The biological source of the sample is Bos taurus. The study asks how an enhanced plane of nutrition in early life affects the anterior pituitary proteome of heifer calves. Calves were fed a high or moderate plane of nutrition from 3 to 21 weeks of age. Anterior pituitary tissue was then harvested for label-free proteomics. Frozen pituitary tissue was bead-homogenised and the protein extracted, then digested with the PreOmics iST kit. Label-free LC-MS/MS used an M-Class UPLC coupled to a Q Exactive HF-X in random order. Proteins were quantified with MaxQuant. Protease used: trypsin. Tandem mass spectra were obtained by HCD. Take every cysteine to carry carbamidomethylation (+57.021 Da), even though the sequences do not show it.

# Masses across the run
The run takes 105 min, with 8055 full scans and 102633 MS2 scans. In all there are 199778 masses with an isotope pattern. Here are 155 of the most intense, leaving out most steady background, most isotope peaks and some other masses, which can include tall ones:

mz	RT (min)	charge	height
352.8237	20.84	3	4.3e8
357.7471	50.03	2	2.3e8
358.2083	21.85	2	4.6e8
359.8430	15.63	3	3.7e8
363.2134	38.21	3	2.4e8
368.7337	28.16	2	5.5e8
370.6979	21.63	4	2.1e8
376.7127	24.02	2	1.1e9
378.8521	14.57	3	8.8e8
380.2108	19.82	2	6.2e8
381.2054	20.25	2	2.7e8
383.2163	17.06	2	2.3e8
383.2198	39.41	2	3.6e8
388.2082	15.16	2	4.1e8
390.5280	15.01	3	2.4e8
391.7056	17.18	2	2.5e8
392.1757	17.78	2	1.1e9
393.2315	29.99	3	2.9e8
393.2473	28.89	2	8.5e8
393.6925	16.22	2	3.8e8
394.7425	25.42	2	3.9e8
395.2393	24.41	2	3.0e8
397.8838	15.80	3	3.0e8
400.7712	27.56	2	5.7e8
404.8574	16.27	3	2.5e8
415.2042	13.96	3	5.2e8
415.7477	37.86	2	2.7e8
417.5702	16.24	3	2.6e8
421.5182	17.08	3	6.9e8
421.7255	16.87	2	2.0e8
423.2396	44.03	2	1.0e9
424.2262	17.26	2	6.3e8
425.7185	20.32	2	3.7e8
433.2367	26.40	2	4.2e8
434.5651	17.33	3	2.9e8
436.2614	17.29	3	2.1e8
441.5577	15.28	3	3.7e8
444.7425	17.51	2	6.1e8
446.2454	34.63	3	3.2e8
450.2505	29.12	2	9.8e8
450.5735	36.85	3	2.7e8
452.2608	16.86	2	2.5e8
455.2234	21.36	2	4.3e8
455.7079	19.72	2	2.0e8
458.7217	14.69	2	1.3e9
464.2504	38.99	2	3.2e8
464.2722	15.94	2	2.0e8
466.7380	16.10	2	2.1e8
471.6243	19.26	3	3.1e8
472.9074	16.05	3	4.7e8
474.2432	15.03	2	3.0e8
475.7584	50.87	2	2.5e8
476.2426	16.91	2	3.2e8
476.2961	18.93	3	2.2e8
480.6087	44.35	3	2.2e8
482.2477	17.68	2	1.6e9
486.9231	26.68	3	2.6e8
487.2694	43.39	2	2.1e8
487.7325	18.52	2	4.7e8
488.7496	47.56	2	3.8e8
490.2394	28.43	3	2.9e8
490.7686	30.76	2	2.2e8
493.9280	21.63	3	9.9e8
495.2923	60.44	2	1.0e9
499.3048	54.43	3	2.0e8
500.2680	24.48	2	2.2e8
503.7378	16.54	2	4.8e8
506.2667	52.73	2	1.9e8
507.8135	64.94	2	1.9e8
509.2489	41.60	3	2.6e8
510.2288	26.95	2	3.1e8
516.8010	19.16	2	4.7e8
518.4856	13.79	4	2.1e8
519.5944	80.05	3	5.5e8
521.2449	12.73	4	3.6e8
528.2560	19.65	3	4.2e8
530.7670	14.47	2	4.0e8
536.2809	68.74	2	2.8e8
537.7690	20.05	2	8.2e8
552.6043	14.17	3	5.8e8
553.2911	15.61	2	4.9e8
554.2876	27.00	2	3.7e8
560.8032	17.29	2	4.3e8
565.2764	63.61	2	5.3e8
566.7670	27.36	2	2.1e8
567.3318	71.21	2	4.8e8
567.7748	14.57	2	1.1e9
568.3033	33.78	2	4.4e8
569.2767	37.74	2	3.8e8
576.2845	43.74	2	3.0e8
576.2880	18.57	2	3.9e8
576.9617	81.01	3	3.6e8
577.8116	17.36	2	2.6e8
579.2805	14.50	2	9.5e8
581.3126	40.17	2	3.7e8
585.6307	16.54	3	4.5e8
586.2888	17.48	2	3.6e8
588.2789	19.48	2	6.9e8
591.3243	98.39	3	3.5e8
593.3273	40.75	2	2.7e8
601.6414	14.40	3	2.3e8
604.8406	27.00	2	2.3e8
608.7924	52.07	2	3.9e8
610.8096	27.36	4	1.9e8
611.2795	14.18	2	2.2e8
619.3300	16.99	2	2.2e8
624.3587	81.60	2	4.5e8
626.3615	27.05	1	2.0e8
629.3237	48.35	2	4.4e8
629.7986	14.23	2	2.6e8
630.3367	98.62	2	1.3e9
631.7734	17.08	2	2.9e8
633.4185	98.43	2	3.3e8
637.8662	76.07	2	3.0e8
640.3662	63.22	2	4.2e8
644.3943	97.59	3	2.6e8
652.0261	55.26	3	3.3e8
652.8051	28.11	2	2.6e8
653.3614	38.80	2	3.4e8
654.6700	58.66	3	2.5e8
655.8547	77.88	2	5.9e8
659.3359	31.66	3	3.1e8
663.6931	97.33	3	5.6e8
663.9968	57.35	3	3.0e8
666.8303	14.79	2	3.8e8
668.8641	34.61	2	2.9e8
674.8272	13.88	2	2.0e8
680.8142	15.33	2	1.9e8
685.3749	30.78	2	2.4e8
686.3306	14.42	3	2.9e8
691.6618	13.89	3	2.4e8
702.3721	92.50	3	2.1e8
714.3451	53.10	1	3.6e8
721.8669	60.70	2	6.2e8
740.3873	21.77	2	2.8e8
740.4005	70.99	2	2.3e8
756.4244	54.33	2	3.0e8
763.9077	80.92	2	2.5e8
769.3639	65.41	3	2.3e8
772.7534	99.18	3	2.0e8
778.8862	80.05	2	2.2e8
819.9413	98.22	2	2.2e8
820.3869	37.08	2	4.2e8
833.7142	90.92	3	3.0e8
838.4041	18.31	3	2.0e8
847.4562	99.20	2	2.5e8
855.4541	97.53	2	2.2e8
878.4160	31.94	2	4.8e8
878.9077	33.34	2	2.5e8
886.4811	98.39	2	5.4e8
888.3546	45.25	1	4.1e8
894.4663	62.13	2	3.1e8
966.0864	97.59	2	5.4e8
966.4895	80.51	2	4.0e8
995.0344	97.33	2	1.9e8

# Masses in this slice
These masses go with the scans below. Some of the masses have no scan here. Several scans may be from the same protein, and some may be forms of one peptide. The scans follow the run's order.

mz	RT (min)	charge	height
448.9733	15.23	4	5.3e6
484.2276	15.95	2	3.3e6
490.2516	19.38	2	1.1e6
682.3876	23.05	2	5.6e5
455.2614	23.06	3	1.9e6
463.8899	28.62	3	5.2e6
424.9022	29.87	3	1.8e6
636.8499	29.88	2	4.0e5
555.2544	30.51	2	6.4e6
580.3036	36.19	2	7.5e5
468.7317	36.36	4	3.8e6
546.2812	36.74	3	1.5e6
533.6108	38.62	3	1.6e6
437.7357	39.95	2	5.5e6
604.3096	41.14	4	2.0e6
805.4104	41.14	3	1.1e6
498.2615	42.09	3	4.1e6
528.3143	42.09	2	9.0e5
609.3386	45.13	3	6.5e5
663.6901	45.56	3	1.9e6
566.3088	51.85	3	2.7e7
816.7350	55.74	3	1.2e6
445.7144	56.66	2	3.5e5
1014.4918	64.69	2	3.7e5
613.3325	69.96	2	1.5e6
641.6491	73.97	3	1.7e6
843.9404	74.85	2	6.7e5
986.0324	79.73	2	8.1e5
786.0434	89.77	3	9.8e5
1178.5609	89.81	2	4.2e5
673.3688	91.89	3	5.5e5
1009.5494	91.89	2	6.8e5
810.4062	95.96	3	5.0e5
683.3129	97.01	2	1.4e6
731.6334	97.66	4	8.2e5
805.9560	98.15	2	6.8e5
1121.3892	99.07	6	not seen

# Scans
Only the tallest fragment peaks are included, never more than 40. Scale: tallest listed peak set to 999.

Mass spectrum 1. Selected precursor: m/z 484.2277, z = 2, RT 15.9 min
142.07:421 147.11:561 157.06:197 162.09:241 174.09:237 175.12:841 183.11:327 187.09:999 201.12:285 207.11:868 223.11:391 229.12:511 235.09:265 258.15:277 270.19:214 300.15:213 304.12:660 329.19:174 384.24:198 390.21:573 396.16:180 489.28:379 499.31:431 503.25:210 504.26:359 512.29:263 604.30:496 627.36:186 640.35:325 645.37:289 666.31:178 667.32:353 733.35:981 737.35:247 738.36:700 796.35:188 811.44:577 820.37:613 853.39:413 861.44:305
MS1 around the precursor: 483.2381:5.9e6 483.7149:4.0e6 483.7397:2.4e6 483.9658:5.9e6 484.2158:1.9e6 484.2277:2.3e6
Rank 1: FSEDVSQR (99%)
Protein: MAP kinase-activating death domain protein (MADD, A0AAA9S059)
Explained peaks:
y6 733.35
a2 207.11
y1 175.12
y7 820.37
y3 390.21
y5 604.30
y4 489.28
Probably co-isolated: RLNQQPSQGLGPR (3+, m/z 484.27): b2 270.19, y3 329.19, b3 384.24, b4 512.29, y6 627.36, b5 640.35, y8 811.44

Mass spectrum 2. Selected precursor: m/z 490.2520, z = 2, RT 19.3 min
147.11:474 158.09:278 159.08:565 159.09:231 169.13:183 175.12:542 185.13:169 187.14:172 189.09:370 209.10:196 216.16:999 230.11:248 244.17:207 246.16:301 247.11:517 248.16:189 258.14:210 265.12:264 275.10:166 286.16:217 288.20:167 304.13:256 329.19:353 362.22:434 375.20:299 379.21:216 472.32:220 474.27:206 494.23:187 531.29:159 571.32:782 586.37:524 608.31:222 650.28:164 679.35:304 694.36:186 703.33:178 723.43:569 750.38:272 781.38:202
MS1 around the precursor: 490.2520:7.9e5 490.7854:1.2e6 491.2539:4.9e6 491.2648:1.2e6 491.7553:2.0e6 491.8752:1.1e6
Rank 1: SAAAAAAFGSR (99%)
Protein: Transmembrane protein 9 (TMEM9, A0AAA9U0K5)
Explained peaks:
b2 159.08
y1 175.12
y7 679.35
y1-NH3 158.09
b3 230.11
y6 608.31

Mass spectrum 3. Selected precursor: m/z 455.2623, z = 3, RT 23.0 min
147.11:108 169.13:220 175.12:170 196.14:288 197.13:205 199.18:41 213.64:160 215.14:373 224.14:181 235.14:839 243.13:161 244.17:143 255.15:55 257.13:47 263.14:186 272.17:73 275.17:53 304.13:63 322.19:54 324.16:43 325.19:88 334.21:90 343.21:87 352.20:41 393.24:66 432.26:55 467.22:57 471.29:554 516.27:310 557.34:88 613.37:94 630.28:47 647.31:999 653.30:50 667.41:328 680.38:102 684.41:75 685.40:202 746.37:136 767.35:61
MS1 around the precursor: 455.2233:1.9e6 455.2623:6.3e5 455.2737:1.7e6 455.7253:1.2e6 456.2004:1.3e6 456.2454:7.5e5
Rank 1: IRSPPEAGAQLPK (90%)
Protein: G protein-coupled receptor 107 (GPR107, F1MT29)
Explained peaks:
y2 244.17
y1 147.11
b6 680.38
y6 613.37
y7 684.41

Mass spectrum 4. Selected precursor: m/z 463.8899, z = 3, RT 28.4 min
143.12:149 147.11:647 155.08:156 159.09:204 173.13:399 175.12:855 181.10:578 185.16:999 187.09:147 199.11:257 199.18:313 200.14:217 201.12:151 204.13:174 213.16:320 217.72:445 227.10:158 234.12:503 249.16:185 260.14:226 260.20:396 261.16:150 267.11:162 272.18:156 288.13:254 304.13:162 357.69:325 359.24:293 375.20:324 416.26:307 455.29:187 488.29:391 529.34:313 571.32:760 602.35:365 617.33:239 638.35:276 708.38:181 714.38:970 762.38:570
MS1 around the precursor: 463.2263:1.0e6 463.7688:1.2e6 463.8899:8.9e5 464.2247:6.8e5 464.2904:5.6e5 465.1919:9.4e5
Rank 1: NFYQEHPDLAR (80%)
Protein: Probable ATP-dependent RNA helicase DDX5 (DDX5, Q3SYZ5), if the peptide is right
Explained peaks:
y1 175.12
y5 571.32
a2 234.12
y3 359.24
y6 708.38

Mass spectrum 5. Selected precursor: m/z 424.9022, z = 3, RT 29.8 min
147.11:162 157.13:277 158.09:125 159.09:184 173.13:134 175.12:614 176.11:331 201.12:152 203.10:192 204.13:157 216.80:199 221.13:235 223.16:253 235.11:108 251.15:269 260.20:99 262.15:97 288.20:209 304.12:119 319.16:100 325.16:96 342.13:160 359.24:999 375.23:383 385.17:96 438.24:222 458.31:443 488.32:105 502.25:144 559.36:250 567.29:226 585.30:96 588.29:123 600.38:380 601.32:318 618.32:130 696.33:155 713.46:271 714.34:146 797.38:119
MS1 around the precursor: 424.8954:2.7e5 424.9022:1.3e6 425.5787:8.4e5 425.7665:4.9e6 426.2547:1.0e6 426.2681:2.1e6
Rank 1: EGRLEETVALR (99%)
Protein: Protein phosphatase 3 catalytic subunit alpha (PPP3CA, P48452)
Explained peaks:
y3 359.24
y1 175.12
y4 458.31
y5 559.36
b5-H2O 567.29
b4-H2O 438.24
y2 288.20
b6-H2O 696.33
internal TV 201.12
b6 714.34
internal TV-CO 173.13
y1-NH3 158.09
b7-H2O 797.38
b3-H2O 325.16
b5 585.30

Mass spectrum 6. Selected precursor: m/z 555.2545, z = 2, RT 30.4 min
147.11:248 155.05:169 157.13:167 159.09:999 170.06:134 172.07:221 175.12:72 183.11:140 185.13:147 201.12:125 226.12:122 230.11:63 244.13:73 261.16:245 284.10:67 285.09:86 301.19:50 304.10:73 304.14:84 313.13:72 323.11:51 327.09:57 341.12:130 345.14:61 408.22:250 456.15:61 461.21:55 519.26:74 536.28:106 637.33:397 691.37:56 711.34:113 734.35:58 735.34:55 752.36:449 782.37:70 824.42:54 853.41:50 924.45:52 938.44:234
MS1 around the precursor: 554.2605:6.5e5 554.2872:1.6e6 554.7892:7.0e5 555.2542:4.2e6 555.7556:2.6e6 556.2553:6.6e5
Rank 1: GNWDTQFNK (99%)
Protein: Serpin B6 (SERPINB6, O02739)
Explained peaks:
imm. W 159.09
y6 752.36
y5 637.33
y3 408.22
y1 147.11
y2 261.16
y7 938.44
b2 172.07
b2-NH3 155.05
b3-NH3 341.12
y4 536.28
y4-NH3 519.26
y2-NH3 244.13
internal TQ 230.11
internal DTQ 345.14
b4-NH3 456.15
y6-H2O 734.35
y7-NH3²⁺ 461.21

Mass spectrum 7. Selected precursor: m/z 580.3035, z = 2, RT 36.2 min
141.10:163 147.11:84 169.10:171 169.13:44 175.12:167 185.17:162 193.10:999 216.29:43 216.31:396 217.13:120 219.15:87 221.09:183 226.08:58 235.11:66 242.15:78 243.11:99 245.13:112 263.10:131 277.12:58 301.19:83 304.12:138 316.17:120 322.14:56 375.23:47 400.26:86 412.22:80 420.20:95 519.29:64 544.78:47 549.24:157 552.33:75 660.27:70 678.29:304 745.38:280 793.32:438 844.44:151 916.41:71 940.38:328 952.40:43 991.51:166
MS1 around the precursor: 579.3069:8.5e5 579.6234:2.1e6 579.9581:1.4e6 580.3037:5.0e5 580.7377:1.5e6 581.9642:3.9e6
Rank 1: APFVSEEVGPK (99%)
Protein: MAP kinase-activating death domain protein (MADD, A0AAA9S059)
Explained peaks:
y7 745.38
b2 169.10
y9 991.51
a2 141.10
y8 844.44
b3 316.17
y4 400.26
y1 147.11
y3 301.19
y10²⁺ 544.78
Probably co-isolated: GYFDEEMNR (2+, m/z 580.74): y1 175.12, b2 221.09, y3 420.20, y4 549.24, y5 678.29, y6 793.32, y7 940.38

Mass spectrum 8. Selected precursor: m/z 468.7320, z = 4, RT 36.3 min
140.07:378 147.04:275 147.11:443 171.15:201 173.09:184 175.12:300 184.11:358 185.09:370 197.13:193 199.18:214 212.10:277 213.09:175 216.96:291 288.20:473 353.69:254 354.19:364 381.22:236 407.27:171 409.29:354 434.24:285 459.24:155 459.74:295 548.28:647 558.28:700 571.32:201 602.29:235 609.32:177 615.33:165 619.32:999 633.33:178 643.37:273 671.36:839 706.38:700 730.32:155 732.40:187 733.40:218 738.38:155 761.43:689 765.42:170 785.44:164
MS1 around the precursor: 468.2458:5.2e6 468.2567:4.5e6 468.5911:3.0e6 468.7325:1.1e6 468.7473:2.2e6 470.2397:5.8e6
Rank 1: YQRENSDFAPFRVDK (60%)
Protein: Histidine-rich glycoprotein (BTHRG, Q9BGU1), if the peptide is right
Explained peaks:
y6 761.43
y1 147.11
y6²⁺ 381.22

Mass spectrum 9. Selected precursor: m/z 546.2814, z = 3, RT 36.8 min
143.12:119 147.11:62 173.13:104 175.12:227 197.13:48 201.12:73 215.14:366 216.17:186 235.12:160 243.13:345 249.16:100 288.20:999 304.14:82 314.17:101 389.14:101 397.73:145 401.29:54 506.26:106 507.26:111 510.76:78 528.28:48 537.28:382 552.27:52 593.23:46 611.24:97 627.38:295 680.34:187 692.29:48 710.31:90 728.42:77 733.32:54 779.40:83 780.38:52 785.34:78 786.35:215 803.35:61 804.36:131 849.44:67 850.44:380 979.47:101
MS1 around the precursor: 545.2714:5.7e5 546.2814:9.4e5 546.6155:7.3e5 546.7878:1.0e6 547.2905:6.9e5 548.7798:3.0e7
Rank 1: HPSSDSVAQTPELLR (99%)
Protein: MAP kinase-activating death domain protein (MADD, A0AAA9S059)
Explained peaks:
y2 288.20
y5 627.38
y1 175.12
b2 235.12
b6 611.24
b7 710.31
b3-H2O 304.14
y6 728.42
y3 401.29
b7-H2O 692.29
b6-H2O 593.23
Probably co-isolated: IEAVQEFTR (2+, m/z 546.79): b2 243.13, b3 314.17, y4 552.27, y5 680.34, y6 779.40, y7 850.44

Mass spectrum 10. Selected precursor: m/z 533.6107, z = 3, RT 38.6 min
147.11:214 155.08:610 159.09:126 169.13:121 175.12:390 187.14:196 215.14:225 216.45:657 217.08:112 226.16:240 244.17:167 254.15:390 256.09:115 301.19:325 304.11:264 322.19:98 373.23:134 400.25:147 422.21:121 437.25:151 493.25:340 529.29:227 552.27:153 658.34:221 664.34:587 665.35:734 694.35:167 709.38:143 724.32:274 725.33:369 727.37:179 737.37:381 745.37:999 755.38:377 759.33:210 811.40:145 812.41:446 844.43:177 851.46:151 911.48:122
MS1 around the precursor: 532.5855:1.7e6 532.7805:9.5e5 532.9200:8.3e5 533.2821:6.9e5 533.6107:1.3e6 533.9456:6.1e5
Against scan 7, this peptide measures about 439.22 Da heavier. Shared peaks include scan 7's y1, y3, y4, y7 and y8. Moved by the same mass: that scan's b3 to 755.38 (b7 here).
Rank 1: EGPRAPFVSEEVGPK (99%)
Protein: MAP kinase-activating death domain protein (MADD, A0AAA9S059)
Explained peaks:
y7 745.37
internal VGP 254.15
b7-H2O 737.37
b7 755.38
b5-H2O 493.25
y3 301.19
y2-H2O 226.16
y5 529.29
y6 658.34
y1 147.11
y7-H2O 727.37
y8 844.43
y2 244.17
y4 400.25
b4-H2O 422.21

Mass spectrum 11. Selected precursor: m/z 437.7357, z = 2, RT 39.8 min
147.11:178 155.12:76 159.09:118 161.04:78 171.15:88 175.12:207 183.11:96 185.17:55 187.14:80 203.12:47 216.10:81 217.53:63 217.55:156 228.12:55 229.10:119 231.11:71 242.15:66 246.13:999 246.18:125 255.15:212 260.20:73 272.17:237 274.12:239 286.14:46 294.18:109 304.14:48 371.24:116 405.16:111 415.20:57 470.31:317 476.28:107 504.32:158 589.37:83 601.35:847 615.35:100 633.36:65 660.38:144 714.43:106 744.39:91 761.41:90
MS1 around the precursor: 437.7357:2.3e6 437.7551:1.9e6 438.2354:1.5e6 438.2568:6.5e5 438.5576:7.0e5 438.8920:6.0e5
Rank 1: CLMVVPR (99%)
Protein: Serpin B6 (SERPINB6, O02739)
Explained peaks:
a2 246.13
y5 601.35
y4 470.31
b2 274.12
y2 272.17
y2-NH3 255.15
y1 175.12
y3 371.24
b3 405.16
y6 714.43
internal MV 231.11
internal MV-CO 203.12

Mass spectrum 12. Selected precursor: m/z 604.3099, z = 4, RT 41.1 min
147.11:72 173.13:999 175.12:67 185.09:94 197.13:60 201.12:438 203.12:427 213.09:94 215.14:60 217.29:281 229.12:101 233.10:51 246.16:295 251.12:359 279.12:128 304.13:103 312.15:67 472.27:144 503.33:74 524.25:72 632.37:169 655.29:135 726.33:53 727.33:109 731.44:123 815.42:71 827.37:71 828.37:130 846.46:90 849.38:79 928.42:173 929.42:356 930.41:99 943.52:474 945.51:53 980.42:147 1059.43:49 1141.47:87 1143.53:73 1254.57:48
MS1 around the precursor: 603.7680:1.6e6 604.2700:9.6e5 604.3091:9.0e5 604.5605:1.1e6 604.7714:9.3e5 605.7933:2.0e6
Rank 1: TVQSEDEARQDVIPDVEISRK (90%)
Protein: MAP kinase-activating death domain protein (MADD, A0AAA9S059)
Explained peaks:
a2 173.13
y8 943.52
b2 201.12
y5 632.37
y8²⁺ 472.27
y6 731.44
internal VE 229.12
internal PD-CO 185.09
internal PD 213.09
y7 846.46
y4 503.33
y1 147.11
b3-NH3 312.15
Probably co-isolated: FMTTAMYDAR (2+, m/z 603.77): y1 175.12, y2 246.16, b2 279.12, y4 524.25, y5 655.29, y6 726.33, y7 827.37, y8 928.42

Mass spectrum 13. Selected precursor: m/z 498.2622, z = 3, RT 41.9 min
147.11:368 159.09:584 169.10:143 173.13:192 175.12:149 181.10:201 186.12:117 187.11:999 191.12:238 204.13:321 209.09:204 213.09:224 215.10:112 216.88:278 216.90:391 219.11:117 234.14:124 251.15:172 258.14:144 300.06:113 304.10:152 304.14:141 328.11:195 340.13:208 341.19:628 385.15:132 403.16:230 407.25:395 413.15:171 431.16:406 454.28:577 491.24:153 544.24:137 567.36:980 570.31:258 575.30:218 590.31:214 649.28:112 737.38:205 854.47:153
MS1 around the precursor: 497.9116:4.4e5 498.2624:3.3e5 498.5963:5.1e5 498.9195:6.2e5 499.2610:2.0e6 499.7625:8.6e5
Rank 1: RLHYWFVESQK (99%)
Protein: Lysosomal protective protein (CTSA, Q3MI05)
Explained peaks:
imm. W 159.09
b3 407.25
y1 147.11
b4 570.31
y5 590.31
y6 737.38
y4 491.24
y2-NH3 258.14

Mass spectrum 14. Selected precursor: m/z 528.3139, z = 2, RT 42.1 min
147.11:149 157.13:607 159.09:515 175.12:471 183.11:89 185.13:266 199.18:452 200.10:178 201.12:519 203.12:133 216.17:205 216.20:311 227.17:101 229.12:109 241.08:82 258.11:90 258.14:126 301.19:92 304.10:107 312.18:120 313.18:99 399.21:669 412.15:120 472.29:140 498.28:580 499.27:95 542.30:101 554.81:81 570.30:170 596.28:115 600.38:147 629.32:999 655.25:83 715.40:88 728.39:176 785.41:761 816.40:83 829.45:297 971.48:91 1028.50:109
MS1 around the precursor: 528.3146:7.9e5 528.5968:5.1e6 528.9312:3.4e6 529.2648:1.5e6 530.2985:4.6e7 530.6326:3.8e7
Rank 1: IINDGAAILR (75%)
Protein: a variant or close relative of Protein phosphatase 3 catalytic subunit alpha (PPP3CA, P48452), if the peptide is right
Explained peaks:
y1 175.12
a2 199.18
y8 829.45
y6 600.38
b2 227.17
y7 715.40

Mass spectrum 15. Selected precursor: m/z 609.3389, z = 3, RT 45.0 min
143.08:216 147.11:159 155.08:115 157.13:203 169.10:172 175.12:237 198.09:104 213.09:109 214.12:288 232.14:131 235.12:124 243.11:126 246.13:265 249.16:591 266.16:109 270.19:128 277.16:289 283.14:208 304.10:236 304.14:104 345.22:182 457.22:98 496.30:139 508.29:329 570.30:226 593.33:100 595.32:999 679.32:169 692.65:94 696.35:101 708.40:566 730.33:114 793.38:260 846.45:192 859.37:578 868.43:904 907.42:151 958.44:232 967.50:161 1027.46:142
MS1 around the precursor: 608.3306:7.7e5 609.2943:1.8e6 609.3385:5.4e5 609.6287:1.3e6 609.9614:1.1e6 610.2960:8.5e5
Rank 1: AAALGSAVGPAGLVTGKEEK (60%)
Protein: Unc-119 lipid binding chaperone B (UNC119B, A0ABI0NQL8), if the peptide is right
Explained peaks:
b3 214.12
b2 143.08
y1 147.11
y12²⁺ 593.33

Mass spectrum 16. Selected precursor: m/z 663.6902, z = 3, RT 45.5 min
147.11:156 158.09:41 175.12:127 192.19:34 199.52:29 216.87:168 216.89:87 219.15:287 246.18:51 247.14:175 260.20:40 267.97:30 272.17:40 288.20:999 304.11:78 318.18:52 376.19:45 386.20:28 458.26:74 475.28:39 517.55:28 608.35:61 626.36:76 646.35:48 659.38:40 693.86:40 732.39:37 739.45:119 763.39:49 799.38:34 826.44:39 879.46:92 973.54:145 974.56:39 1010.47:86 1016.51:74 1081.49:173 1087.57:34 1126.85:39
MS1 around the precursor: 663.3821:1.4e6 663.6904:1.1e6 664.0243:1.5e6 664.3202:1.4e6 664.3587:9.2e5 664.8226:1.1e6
Rank 1: RVPATTLYAHFEQTNIK (99%)
Protein: 54 kDa nucleoporin (NUP54, A0AAA9TE19)
Explained peaks:
y1 147.11
b9 973.54
b7 739.45
y7 879.46
b6 626.36
y4-NH3 458.26
y8 1016.51
b6-H2O 608.35
y2 260.20
b12²⁺ 693.86
y4 475.28
y6 732.39

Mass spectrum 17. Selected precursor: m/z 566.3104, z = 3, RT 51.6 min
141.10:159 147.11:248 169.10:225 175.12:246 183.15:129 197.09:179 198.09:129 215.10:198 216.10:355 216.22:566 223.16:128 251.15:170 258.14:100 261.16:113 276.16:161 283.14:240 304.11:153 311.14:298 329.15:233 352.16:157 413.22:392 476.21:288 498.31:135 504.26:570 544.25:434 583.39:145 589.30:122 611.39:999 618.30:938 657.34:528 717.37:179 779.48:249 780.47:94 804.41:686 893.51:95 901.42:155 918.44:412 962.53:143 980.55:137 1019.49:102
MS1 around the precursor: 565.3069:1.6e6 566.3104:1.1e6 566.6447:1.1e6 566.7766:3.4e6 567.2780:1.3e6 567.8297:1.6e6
Rank 1: IRDLLPANSVNPMTR (99%)
Protein: Serpin B6 (SERPINB6, O02739)
Explained peaks:
b5 611.39
y5 618.30
y7 804.41
y4 504.26
y8 918.44
b7 779.48
y1 175.12
internal PAN 283.14
internal PA 169.10
y6 717.37
internal PA-CO 141.10
y8-NH3 901.42
a5 583.39
b9-H2O 962.53
b9 980.55
b4 498.31
b8 893.51

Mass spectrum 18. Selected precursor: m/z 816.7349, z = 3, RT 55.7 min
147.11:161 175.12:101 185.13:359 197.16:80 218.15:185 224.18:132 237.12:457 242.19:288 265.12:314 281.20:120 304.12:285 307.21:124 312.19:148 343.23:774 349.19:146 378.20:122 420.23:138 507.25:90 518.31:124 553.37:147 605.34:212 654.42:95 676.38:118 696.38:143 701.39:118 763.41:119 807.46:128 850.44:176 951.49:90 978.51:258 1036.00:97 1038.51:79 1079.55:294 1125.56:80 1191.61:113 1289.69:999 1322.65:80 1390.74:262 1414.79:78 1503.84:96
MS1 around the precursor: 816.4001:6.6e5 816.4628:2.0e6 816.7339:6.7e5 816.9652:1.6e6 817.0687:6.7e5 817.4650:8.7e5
Rank 1: TYLEVVHSVYMSSTSSASGTGRK selected as M+1 (99%)
Protein: E3 UFM1-protein ligase 1 (UFL1, A1A4I9)
Explained peaks:
a2 237.12
b2 265.12
y6 605.34
y9 850.44
y1 147.11
y5 518.31
b3 378.20
y8 763.41
y7 676.38
b10 1191.61
y10 951.49
b4 507.25
y12 1125.56
b11 1322.65
y11 1038.51

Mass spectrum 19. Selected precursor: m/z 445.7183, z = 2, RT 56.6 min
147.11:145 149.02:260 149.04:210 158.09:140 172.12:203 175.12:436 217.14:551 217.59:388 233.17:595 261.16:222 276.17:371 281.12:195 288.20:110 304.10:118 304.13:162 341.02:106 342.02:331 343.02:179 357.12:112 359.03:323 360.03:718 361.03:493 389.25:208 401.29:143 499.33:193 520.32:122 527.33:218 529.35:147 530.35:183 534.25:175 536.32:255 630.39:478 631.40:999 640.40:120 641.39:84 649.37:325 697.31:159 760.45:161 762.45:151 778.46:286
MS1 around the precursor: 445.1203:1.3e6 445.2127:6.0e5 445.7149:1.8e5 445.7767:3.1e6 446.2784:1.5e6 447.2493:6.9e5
Rank 1: unknown

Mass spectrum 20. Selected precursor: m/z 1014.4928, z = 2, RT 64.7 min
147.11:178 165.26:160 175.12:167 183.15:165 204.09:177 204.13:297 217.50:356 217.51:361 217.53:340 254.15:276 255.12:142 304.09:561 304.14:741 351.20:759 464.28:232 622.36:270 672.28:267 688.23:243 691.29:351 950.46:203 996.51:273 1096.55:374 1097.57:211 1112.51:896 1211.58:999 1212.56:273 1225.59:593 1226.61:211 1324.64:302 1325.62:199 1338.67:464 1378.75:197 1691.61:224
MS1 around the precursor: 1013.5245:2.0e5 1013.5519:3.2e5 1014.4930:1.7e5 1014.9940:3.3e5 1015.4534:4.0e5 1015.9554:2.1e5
Rank 1: GTLSDSEIETNSATSAIFGK (90%)
Protein: MAP kinase-activating death domain protein (MADD, A0AAA9S059)
Explained peaks:
y3 351.20
y12 1225.59
y13 1338.67
y11 1096.55
y2 204.13
b3-H2O 254.15
y6 622.36
b7-H2O 672.28
y4 464.28
y1 147.11

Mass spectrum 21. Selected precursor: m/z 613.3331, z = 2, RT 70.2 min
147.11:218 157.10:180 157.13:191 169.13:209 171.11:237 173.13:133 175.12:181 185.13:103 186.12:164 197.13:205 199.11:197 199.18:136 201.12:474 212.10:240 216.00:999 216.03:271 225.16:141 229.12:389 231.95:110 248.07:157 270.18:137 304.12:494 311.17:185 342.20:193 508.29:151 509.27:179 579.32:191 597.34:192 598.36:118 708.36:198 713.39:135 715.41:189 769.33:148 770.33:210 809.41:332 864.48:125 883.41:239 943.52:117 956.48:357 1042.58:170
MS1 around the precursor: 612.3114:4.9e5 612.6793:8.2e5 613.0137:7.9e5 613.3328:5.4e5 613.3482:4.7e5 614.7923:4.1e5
Rank 1: GVIFTEAFVSR (99%)
Protein: E3 UFM1-protein ligase 1 (UFL1, A1A4I9)
Explained peaks:
y8 956.48
y7 809.41
y6 708.36
y5 579.32
y1 175.12
b2 157.10
y4 508.29
b3 270.18

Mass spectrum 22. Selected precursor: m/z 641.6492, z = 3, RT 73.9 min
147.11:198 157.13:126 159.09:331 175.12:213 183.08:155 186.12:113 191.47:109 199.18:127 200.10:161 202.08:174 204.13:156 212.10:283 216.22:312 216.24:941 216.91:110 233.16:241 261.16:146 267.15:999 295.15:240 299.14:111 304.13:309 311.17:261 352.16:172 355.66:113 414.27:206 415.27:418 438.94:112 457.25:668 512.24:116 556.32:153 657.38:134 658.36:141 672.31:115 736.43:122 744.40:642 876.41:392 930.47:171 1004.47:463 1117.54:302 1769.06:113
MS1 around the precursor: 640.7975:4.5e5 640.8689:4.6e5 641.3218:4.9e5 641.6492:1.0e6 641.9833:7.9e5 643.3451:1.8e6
Rank 1: FFNSPNVLQGFQMHTR (90%)
Protein: MAP kinase-activating death domain protein (MADD, A0AAA9S059)
Explained peaks:
a2 267.15
y8 1004.47
y7 876.41
y9 1117.54
internal PNV 311.17
b2 295.15
y1 175.12
y5 672.31
Probably co-isolated: GFFWSTVPGAGR (2+, m/z 641.32): b3 352.16, y5 457.25, y6 556.32, y9 930.47

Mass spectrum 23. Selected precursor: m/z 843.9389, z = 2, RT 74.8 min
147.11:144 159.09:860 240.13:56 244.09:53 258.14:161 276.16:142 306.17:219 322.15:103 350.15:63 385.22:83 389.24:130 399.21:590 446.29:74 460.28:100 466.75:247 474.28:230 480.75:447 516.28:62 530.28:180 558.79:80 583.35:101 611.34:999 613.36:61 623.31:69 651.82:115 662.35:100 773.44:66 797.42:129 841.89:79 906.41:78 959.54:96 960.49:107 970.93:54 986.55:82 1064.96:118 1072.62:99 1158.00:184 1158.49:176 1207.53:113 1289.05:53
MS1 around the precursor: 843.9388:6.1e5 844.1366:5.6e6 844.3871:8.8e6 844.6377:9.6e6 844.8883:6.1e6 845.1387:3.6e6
Rank 1: TDPDSVISVSPAVMIR (60%)
Protein: MAP kinase-activating death domain protein (MADD, A0AAA9S059), if the peptide is right
Explained peaks:
y10 1072.62
y9 959.54
y7 773.44
Probably co-isolated: RAFVHWYVGEGMEEGEFSEAREDMAALEK (4+, m/z 844.14): y1 147.11, y2 276.16, y3 389.24, y4 460.28, b4 474.28, b5 611.34, y6 662.35, b6 797.42

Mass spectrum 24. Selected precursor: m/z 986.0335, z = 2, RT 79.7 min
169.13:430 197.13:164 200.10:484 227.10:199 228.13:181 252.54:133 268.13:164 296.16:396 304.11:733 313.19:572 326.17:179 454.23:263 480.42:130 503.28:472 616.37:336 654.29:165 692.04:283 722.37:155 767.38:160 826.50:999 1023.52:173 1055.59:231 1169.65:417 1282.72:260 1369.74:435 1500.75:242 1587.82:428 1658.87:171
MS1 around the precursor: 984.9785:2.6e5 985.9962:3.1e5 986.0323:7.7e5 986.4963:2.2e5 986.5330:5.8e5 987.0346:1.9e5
Rank 1: QALASMSLNTQPILNLEK (99%)
Protein: MAP kinase-activating death domain protein (MADD, A0AAA9S059)
Explained peaks:
y7 826.50
b3 313.19
b2 200.10
y4 503.28
y14 1587.82
y10 1169.65
b3-NH3 296.16
y5 616.37
b5-NH3 454.23
y11 1282.72
y9 1055.59
internal LN 228.13
y15 1658.87

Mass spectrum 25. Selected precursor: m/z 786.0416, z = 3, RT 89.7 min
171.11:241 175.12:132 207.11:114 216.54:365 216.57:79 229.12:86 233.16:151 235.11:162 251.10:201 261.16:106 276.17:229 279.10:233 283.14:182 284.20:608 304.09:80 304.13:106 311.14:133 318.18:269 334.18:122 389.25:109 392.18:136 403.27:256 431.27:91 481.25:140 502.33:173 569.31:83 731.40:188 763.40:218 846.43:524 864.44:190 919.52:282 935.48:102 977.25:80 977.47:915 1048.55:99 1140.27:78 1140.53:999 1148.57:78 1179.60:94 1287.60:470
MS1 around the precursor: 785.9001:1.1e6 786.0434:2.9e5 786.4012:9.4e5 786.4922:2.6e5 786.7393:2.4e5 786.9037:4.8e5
Rank 1: SFVEVTEEGTEAAAATGAVVMMR (90%)
Protein: Serpin B6 (SERPINB6, O02739)
Explained peaks:
y8-H2O 846.43
y7 763.40
y8 864.44
b2 235.11
y1 175.12
b3 334.18
a2 207.11
y9 935.48
y12 1148.57
Probably co-isolated: IGLFYMDNDLITR (2+, m/z 785.90): b2 171.11, y2 276.17, b3 284.20, y3 389.25, b4 431.27, y4 502.33, y6 731.40, y8 977.47, y9 1140.53, y10 1287.60

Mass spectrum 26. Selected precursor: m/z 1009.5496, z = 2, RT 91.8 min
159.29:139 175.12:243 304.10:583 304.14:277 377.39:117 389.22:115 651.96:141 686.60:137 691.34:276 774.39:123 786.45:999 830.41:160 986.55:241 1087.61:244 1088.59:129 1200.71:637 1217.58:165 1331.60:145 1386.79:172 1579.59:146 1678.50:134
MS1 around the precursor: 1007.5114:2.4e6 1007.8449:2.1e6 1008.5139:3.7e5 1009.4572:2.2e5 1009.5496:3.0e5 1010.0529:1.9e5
Rank 1: LFQENSVLTSLPLNSLSR (90%)
Protein: Renin receptor (ATP6AP2, P81134)
Explained peaks:
y7 786.45
y11 1200.71
y10 1087.61
y1 175.12
y9 986.55
y13 1386.79
b3 389.22

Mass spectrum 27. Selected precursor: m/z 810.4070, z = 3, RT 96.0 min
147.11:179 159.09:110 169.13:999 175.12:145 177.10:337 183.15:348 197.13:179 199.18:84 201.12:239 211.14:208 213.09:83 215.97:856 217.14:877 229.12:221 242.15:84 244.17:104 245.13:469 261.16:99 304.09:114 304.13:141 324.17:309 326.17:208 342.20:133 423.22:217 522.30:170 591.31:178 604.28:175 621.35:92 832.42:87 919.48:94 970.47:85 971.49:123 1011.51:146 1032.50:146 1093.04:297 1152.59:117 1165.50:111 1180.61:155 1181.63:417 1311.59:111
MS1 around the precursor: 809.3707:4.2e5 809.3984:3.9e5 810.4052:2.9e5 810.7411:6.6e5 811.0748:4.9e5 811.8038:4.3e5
Rank 1: LMYGQEDVPRDVLEYVVFEK (90%)
Protein: Large ribosomal subunit protein mL45 (MRPL45, Q3T142)
Explained peaks:
a2 217.14
b2 245.13
y18²⁺ 1093.04
y3 423.22
y1 147.11
y17²⁺ 1011.51
internal VLE 342.20
y5 621.35

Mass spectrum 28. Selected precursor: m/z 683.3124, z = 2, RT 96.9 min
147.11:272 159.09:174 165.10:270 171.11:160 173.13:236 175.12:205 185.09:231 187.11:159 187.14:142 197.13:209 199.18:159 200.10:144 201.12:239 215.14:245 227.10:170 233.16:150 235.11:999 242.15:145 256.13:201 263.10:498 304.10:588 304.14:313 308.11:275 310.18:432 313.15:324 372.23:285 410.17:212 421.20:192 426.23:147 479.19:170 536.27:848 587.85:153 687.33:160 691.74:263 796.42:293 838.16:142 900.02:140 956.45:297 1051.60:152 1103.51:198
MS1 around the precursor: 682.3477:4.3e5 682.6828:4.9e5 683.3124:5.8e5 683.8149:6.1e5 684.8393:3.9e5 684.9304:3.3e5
Rank 1: DFFCLFPEYK (99%)
Protein: Lysosomal protective protein (CTSA, Q3MI05)
Explained peaks:
a2 235.11
y4 536.27
b2 263.10
y2 310.18
y7 956.45
y6 796.42
y1 147.11
b3 410.17

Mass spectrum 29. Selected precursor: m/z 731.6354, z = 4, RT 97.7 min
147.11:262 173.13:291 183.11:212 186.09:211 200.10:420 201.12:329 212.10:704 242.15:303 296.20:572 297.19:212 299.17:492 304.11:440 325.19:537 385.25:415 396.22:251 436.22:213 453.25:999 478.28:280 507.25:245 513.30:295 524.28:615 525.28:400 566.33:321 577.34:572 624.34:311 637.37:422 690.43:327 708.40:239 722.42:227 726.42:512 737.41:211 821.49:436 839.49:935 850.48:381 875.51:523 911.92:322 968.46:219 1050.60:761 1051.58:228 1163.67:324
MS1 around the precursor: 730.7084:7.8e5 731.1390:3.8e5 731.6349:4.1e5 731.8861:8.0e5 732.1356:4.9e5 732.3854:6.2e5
Rank 1: HVQLVLGQLIDENYLDRLAEEVNDK (90%)
Protein: E3 UFM1-protein ligase 1 (UFL1, A1A4I9)
Explained peaks:
b5 577.34
b8 875.51
b6 690.43
y15²⁺ 911.92
b4 478.28
y1 147.11
b18-H2O²⁺ 1051.58
y16²⁺ 968.46

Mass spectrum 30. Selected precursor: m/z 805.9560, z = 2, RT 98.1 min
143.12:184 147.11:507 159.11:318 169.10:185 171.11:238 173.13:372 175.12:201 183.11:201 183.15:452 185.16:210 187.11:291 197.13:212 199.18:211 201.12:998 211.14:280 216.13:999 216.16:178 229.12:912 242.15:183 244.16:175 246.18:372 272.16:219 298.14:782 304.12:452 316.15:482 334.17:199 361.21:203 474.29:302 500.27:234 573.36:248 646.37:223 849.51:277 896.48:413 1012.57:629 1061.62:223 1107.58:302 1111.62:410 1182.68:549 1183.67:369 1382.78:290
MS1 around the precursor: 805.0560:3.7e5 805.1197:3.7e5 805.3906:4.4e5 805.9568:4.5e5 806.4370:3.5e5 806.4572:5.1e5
Rank 1: VESIAVYYLVLDVK (99%)
Protein: Histidine-rich glycoprotein (BTHRG, Q9BGU1)
Explained peaks:
a2 201.12
b2 229.12
b3-H2O 298.14
y8 1012.57
y10 1182.68
y1 147.11
b3 316.15
y2 246.18
y4 474.29
y12 1382.78
y7 849.51
y5 573.36
internal AV 171.11
b5 500.27
internal SIA 272.16
y3 361.21
internal AVY 334.17
internal AV-CO 143.12

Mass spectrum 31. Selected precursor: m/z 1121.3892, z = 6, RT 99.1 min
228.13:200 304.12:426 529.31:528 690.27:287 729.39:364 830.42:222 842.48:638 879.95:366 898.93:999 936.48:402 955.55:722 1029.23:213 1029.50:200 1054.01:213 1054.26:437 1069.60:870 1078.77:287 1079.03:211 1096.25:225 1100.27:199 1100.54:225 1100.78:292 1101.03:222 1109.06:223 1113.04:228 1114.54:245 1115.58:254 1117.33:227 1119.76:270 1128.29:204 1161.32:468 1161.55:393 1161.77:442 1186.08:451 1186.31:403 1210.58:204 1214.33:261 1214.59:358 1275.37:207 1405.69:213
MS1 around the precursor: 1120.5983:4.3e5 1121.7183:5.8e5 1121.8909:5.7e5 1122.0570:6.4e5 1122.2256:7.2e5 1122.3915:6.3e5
Rank 1: not identified

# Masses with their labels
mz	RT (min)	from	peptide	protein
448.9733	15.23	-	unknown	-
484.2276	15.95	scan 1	FSEDVSQR	MADD
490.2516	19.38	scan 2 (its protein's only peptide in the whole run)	SAAAAAAFGSR	TMEM9 (rests on one peptide)
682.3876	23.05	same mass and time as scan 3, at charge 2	IRSPPEAGAQLPK	GPR107
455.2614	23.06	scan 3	IRSPPEAGAQLPK	GPR107
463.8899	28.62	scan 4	NFYQEHPDLAR (uncertain)	DDX5, if the peptide is right
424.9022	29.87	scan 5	EGRLEETVALR	PPP3CA
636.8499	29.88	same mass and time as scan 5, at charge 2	EGRLEETVALR	PPP3CA
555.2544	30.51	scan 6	GNWDTQFNK	SERPINB6
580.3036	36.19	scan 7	APFVSEEVGPK	MADD
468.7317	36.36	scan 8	YQRENSDFAPFRVDK (uncertain)	BTHRG, if the peptide is right
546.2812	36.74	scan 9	HPSSDSVAQTPELLR	MADD
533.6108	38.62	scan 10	EGPRAPFVSEEVGPK	MADD
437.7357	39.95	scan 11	CLMVVPR	SERPINB6
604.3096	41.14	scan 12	TVQSEDEARQDVIPDVEISRK	MADD
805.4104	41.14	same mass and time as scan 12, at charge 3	TVQSEDEARQDVIPDVEISRK	MADD
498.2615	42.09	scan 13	RLHYWFVESQK	CTSA
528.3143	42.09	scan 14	IINDGAAILR (uncertain)	a variant or close relative of PPP3CA, if the peptide is right
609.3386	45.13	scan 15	AAALGSAVGPAGLVTGKEEK (uncertain)	UNC119B, if the peptide is right
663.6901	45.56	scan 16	RVPATTLYAHFEQTNIK	NUP54
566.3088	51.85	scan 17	IRDLLPANSVNPMTR	SERPINB6
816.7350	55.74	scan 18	TYLEVVHSVYMSSTSSASGTGRK selected as M+1	UFL1
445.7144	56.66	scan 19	unknown	-
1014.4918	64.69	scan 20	GTLSDSEIETNSATSAIFGK	MADD
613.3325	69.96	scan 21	GVIFTEAFVSR	UFL1
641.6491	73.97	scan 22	FFNSPNVLQGFQMHTR	MADD
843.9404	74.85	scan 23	TDPDSVISVSPAVMIR (uncertain)	MADD, if the peptide is right
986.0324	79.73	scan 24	QALASMSLNTQPILNLEK	MADD
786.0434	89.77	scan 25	SFVEVTEEGTEAAAATGAVVMMR	SERPINB6
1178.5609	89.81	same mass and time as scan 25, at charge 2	SFVEVTEEGTEAAAATGAVVMMR	SERPINB6
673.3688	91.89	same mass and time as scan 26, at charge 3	LFQENSVLTSLPLNSLSR	ATP6AP2
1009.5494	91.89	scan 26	LFQENSVLTSLPLNSLSR	ATP6AP2
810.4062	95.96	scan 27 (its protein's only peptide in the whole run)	LMYGQEDVPRDVLEYVVFEK	MRPL45 (rests on one peptide)
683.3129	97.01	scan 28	DFFCLFPEYK	CTSA
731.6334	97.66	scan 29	HVQLVLGQLIDENYLDRLAEEVNDK	UFL1
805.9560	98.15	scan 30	VESIAVYYLVLDVK	BTHRG
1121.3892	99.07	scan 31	unknown	-

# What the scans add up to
- Scans 1, 7, 9, 10, 12, 20, 22 and 24: 8 peptides of MAP kinase-activating death domain protein (MADD, A0AAA9S059). These scans cover residues 22-36, 120-134, 430-447, 496-511, 985-1005, 1235-1254 and 1273-1280 of its 1649 residues. Scan 23 may belong here too.
- Scans 6, 11, 17 and 25: 4 peptides of Serpin B6 (SERPINB6, O02739). These scans cover residues 147-161, 172-180 and 321-350 of its 378 residues.
- Scans 13 and 28: 2 peptides of Lysosomal protective protein (CTSA, Q3MI05). These scans cover residues 60-70 and 158-167 of its 479 residues.
- Scans 18, 21 and 29: 3 peptides of E3 UFM1-protein ligase 1 (UFL1, A1A4I9). These scans cover residues 106-130, 175-185 and 510-532 of its 792 residues.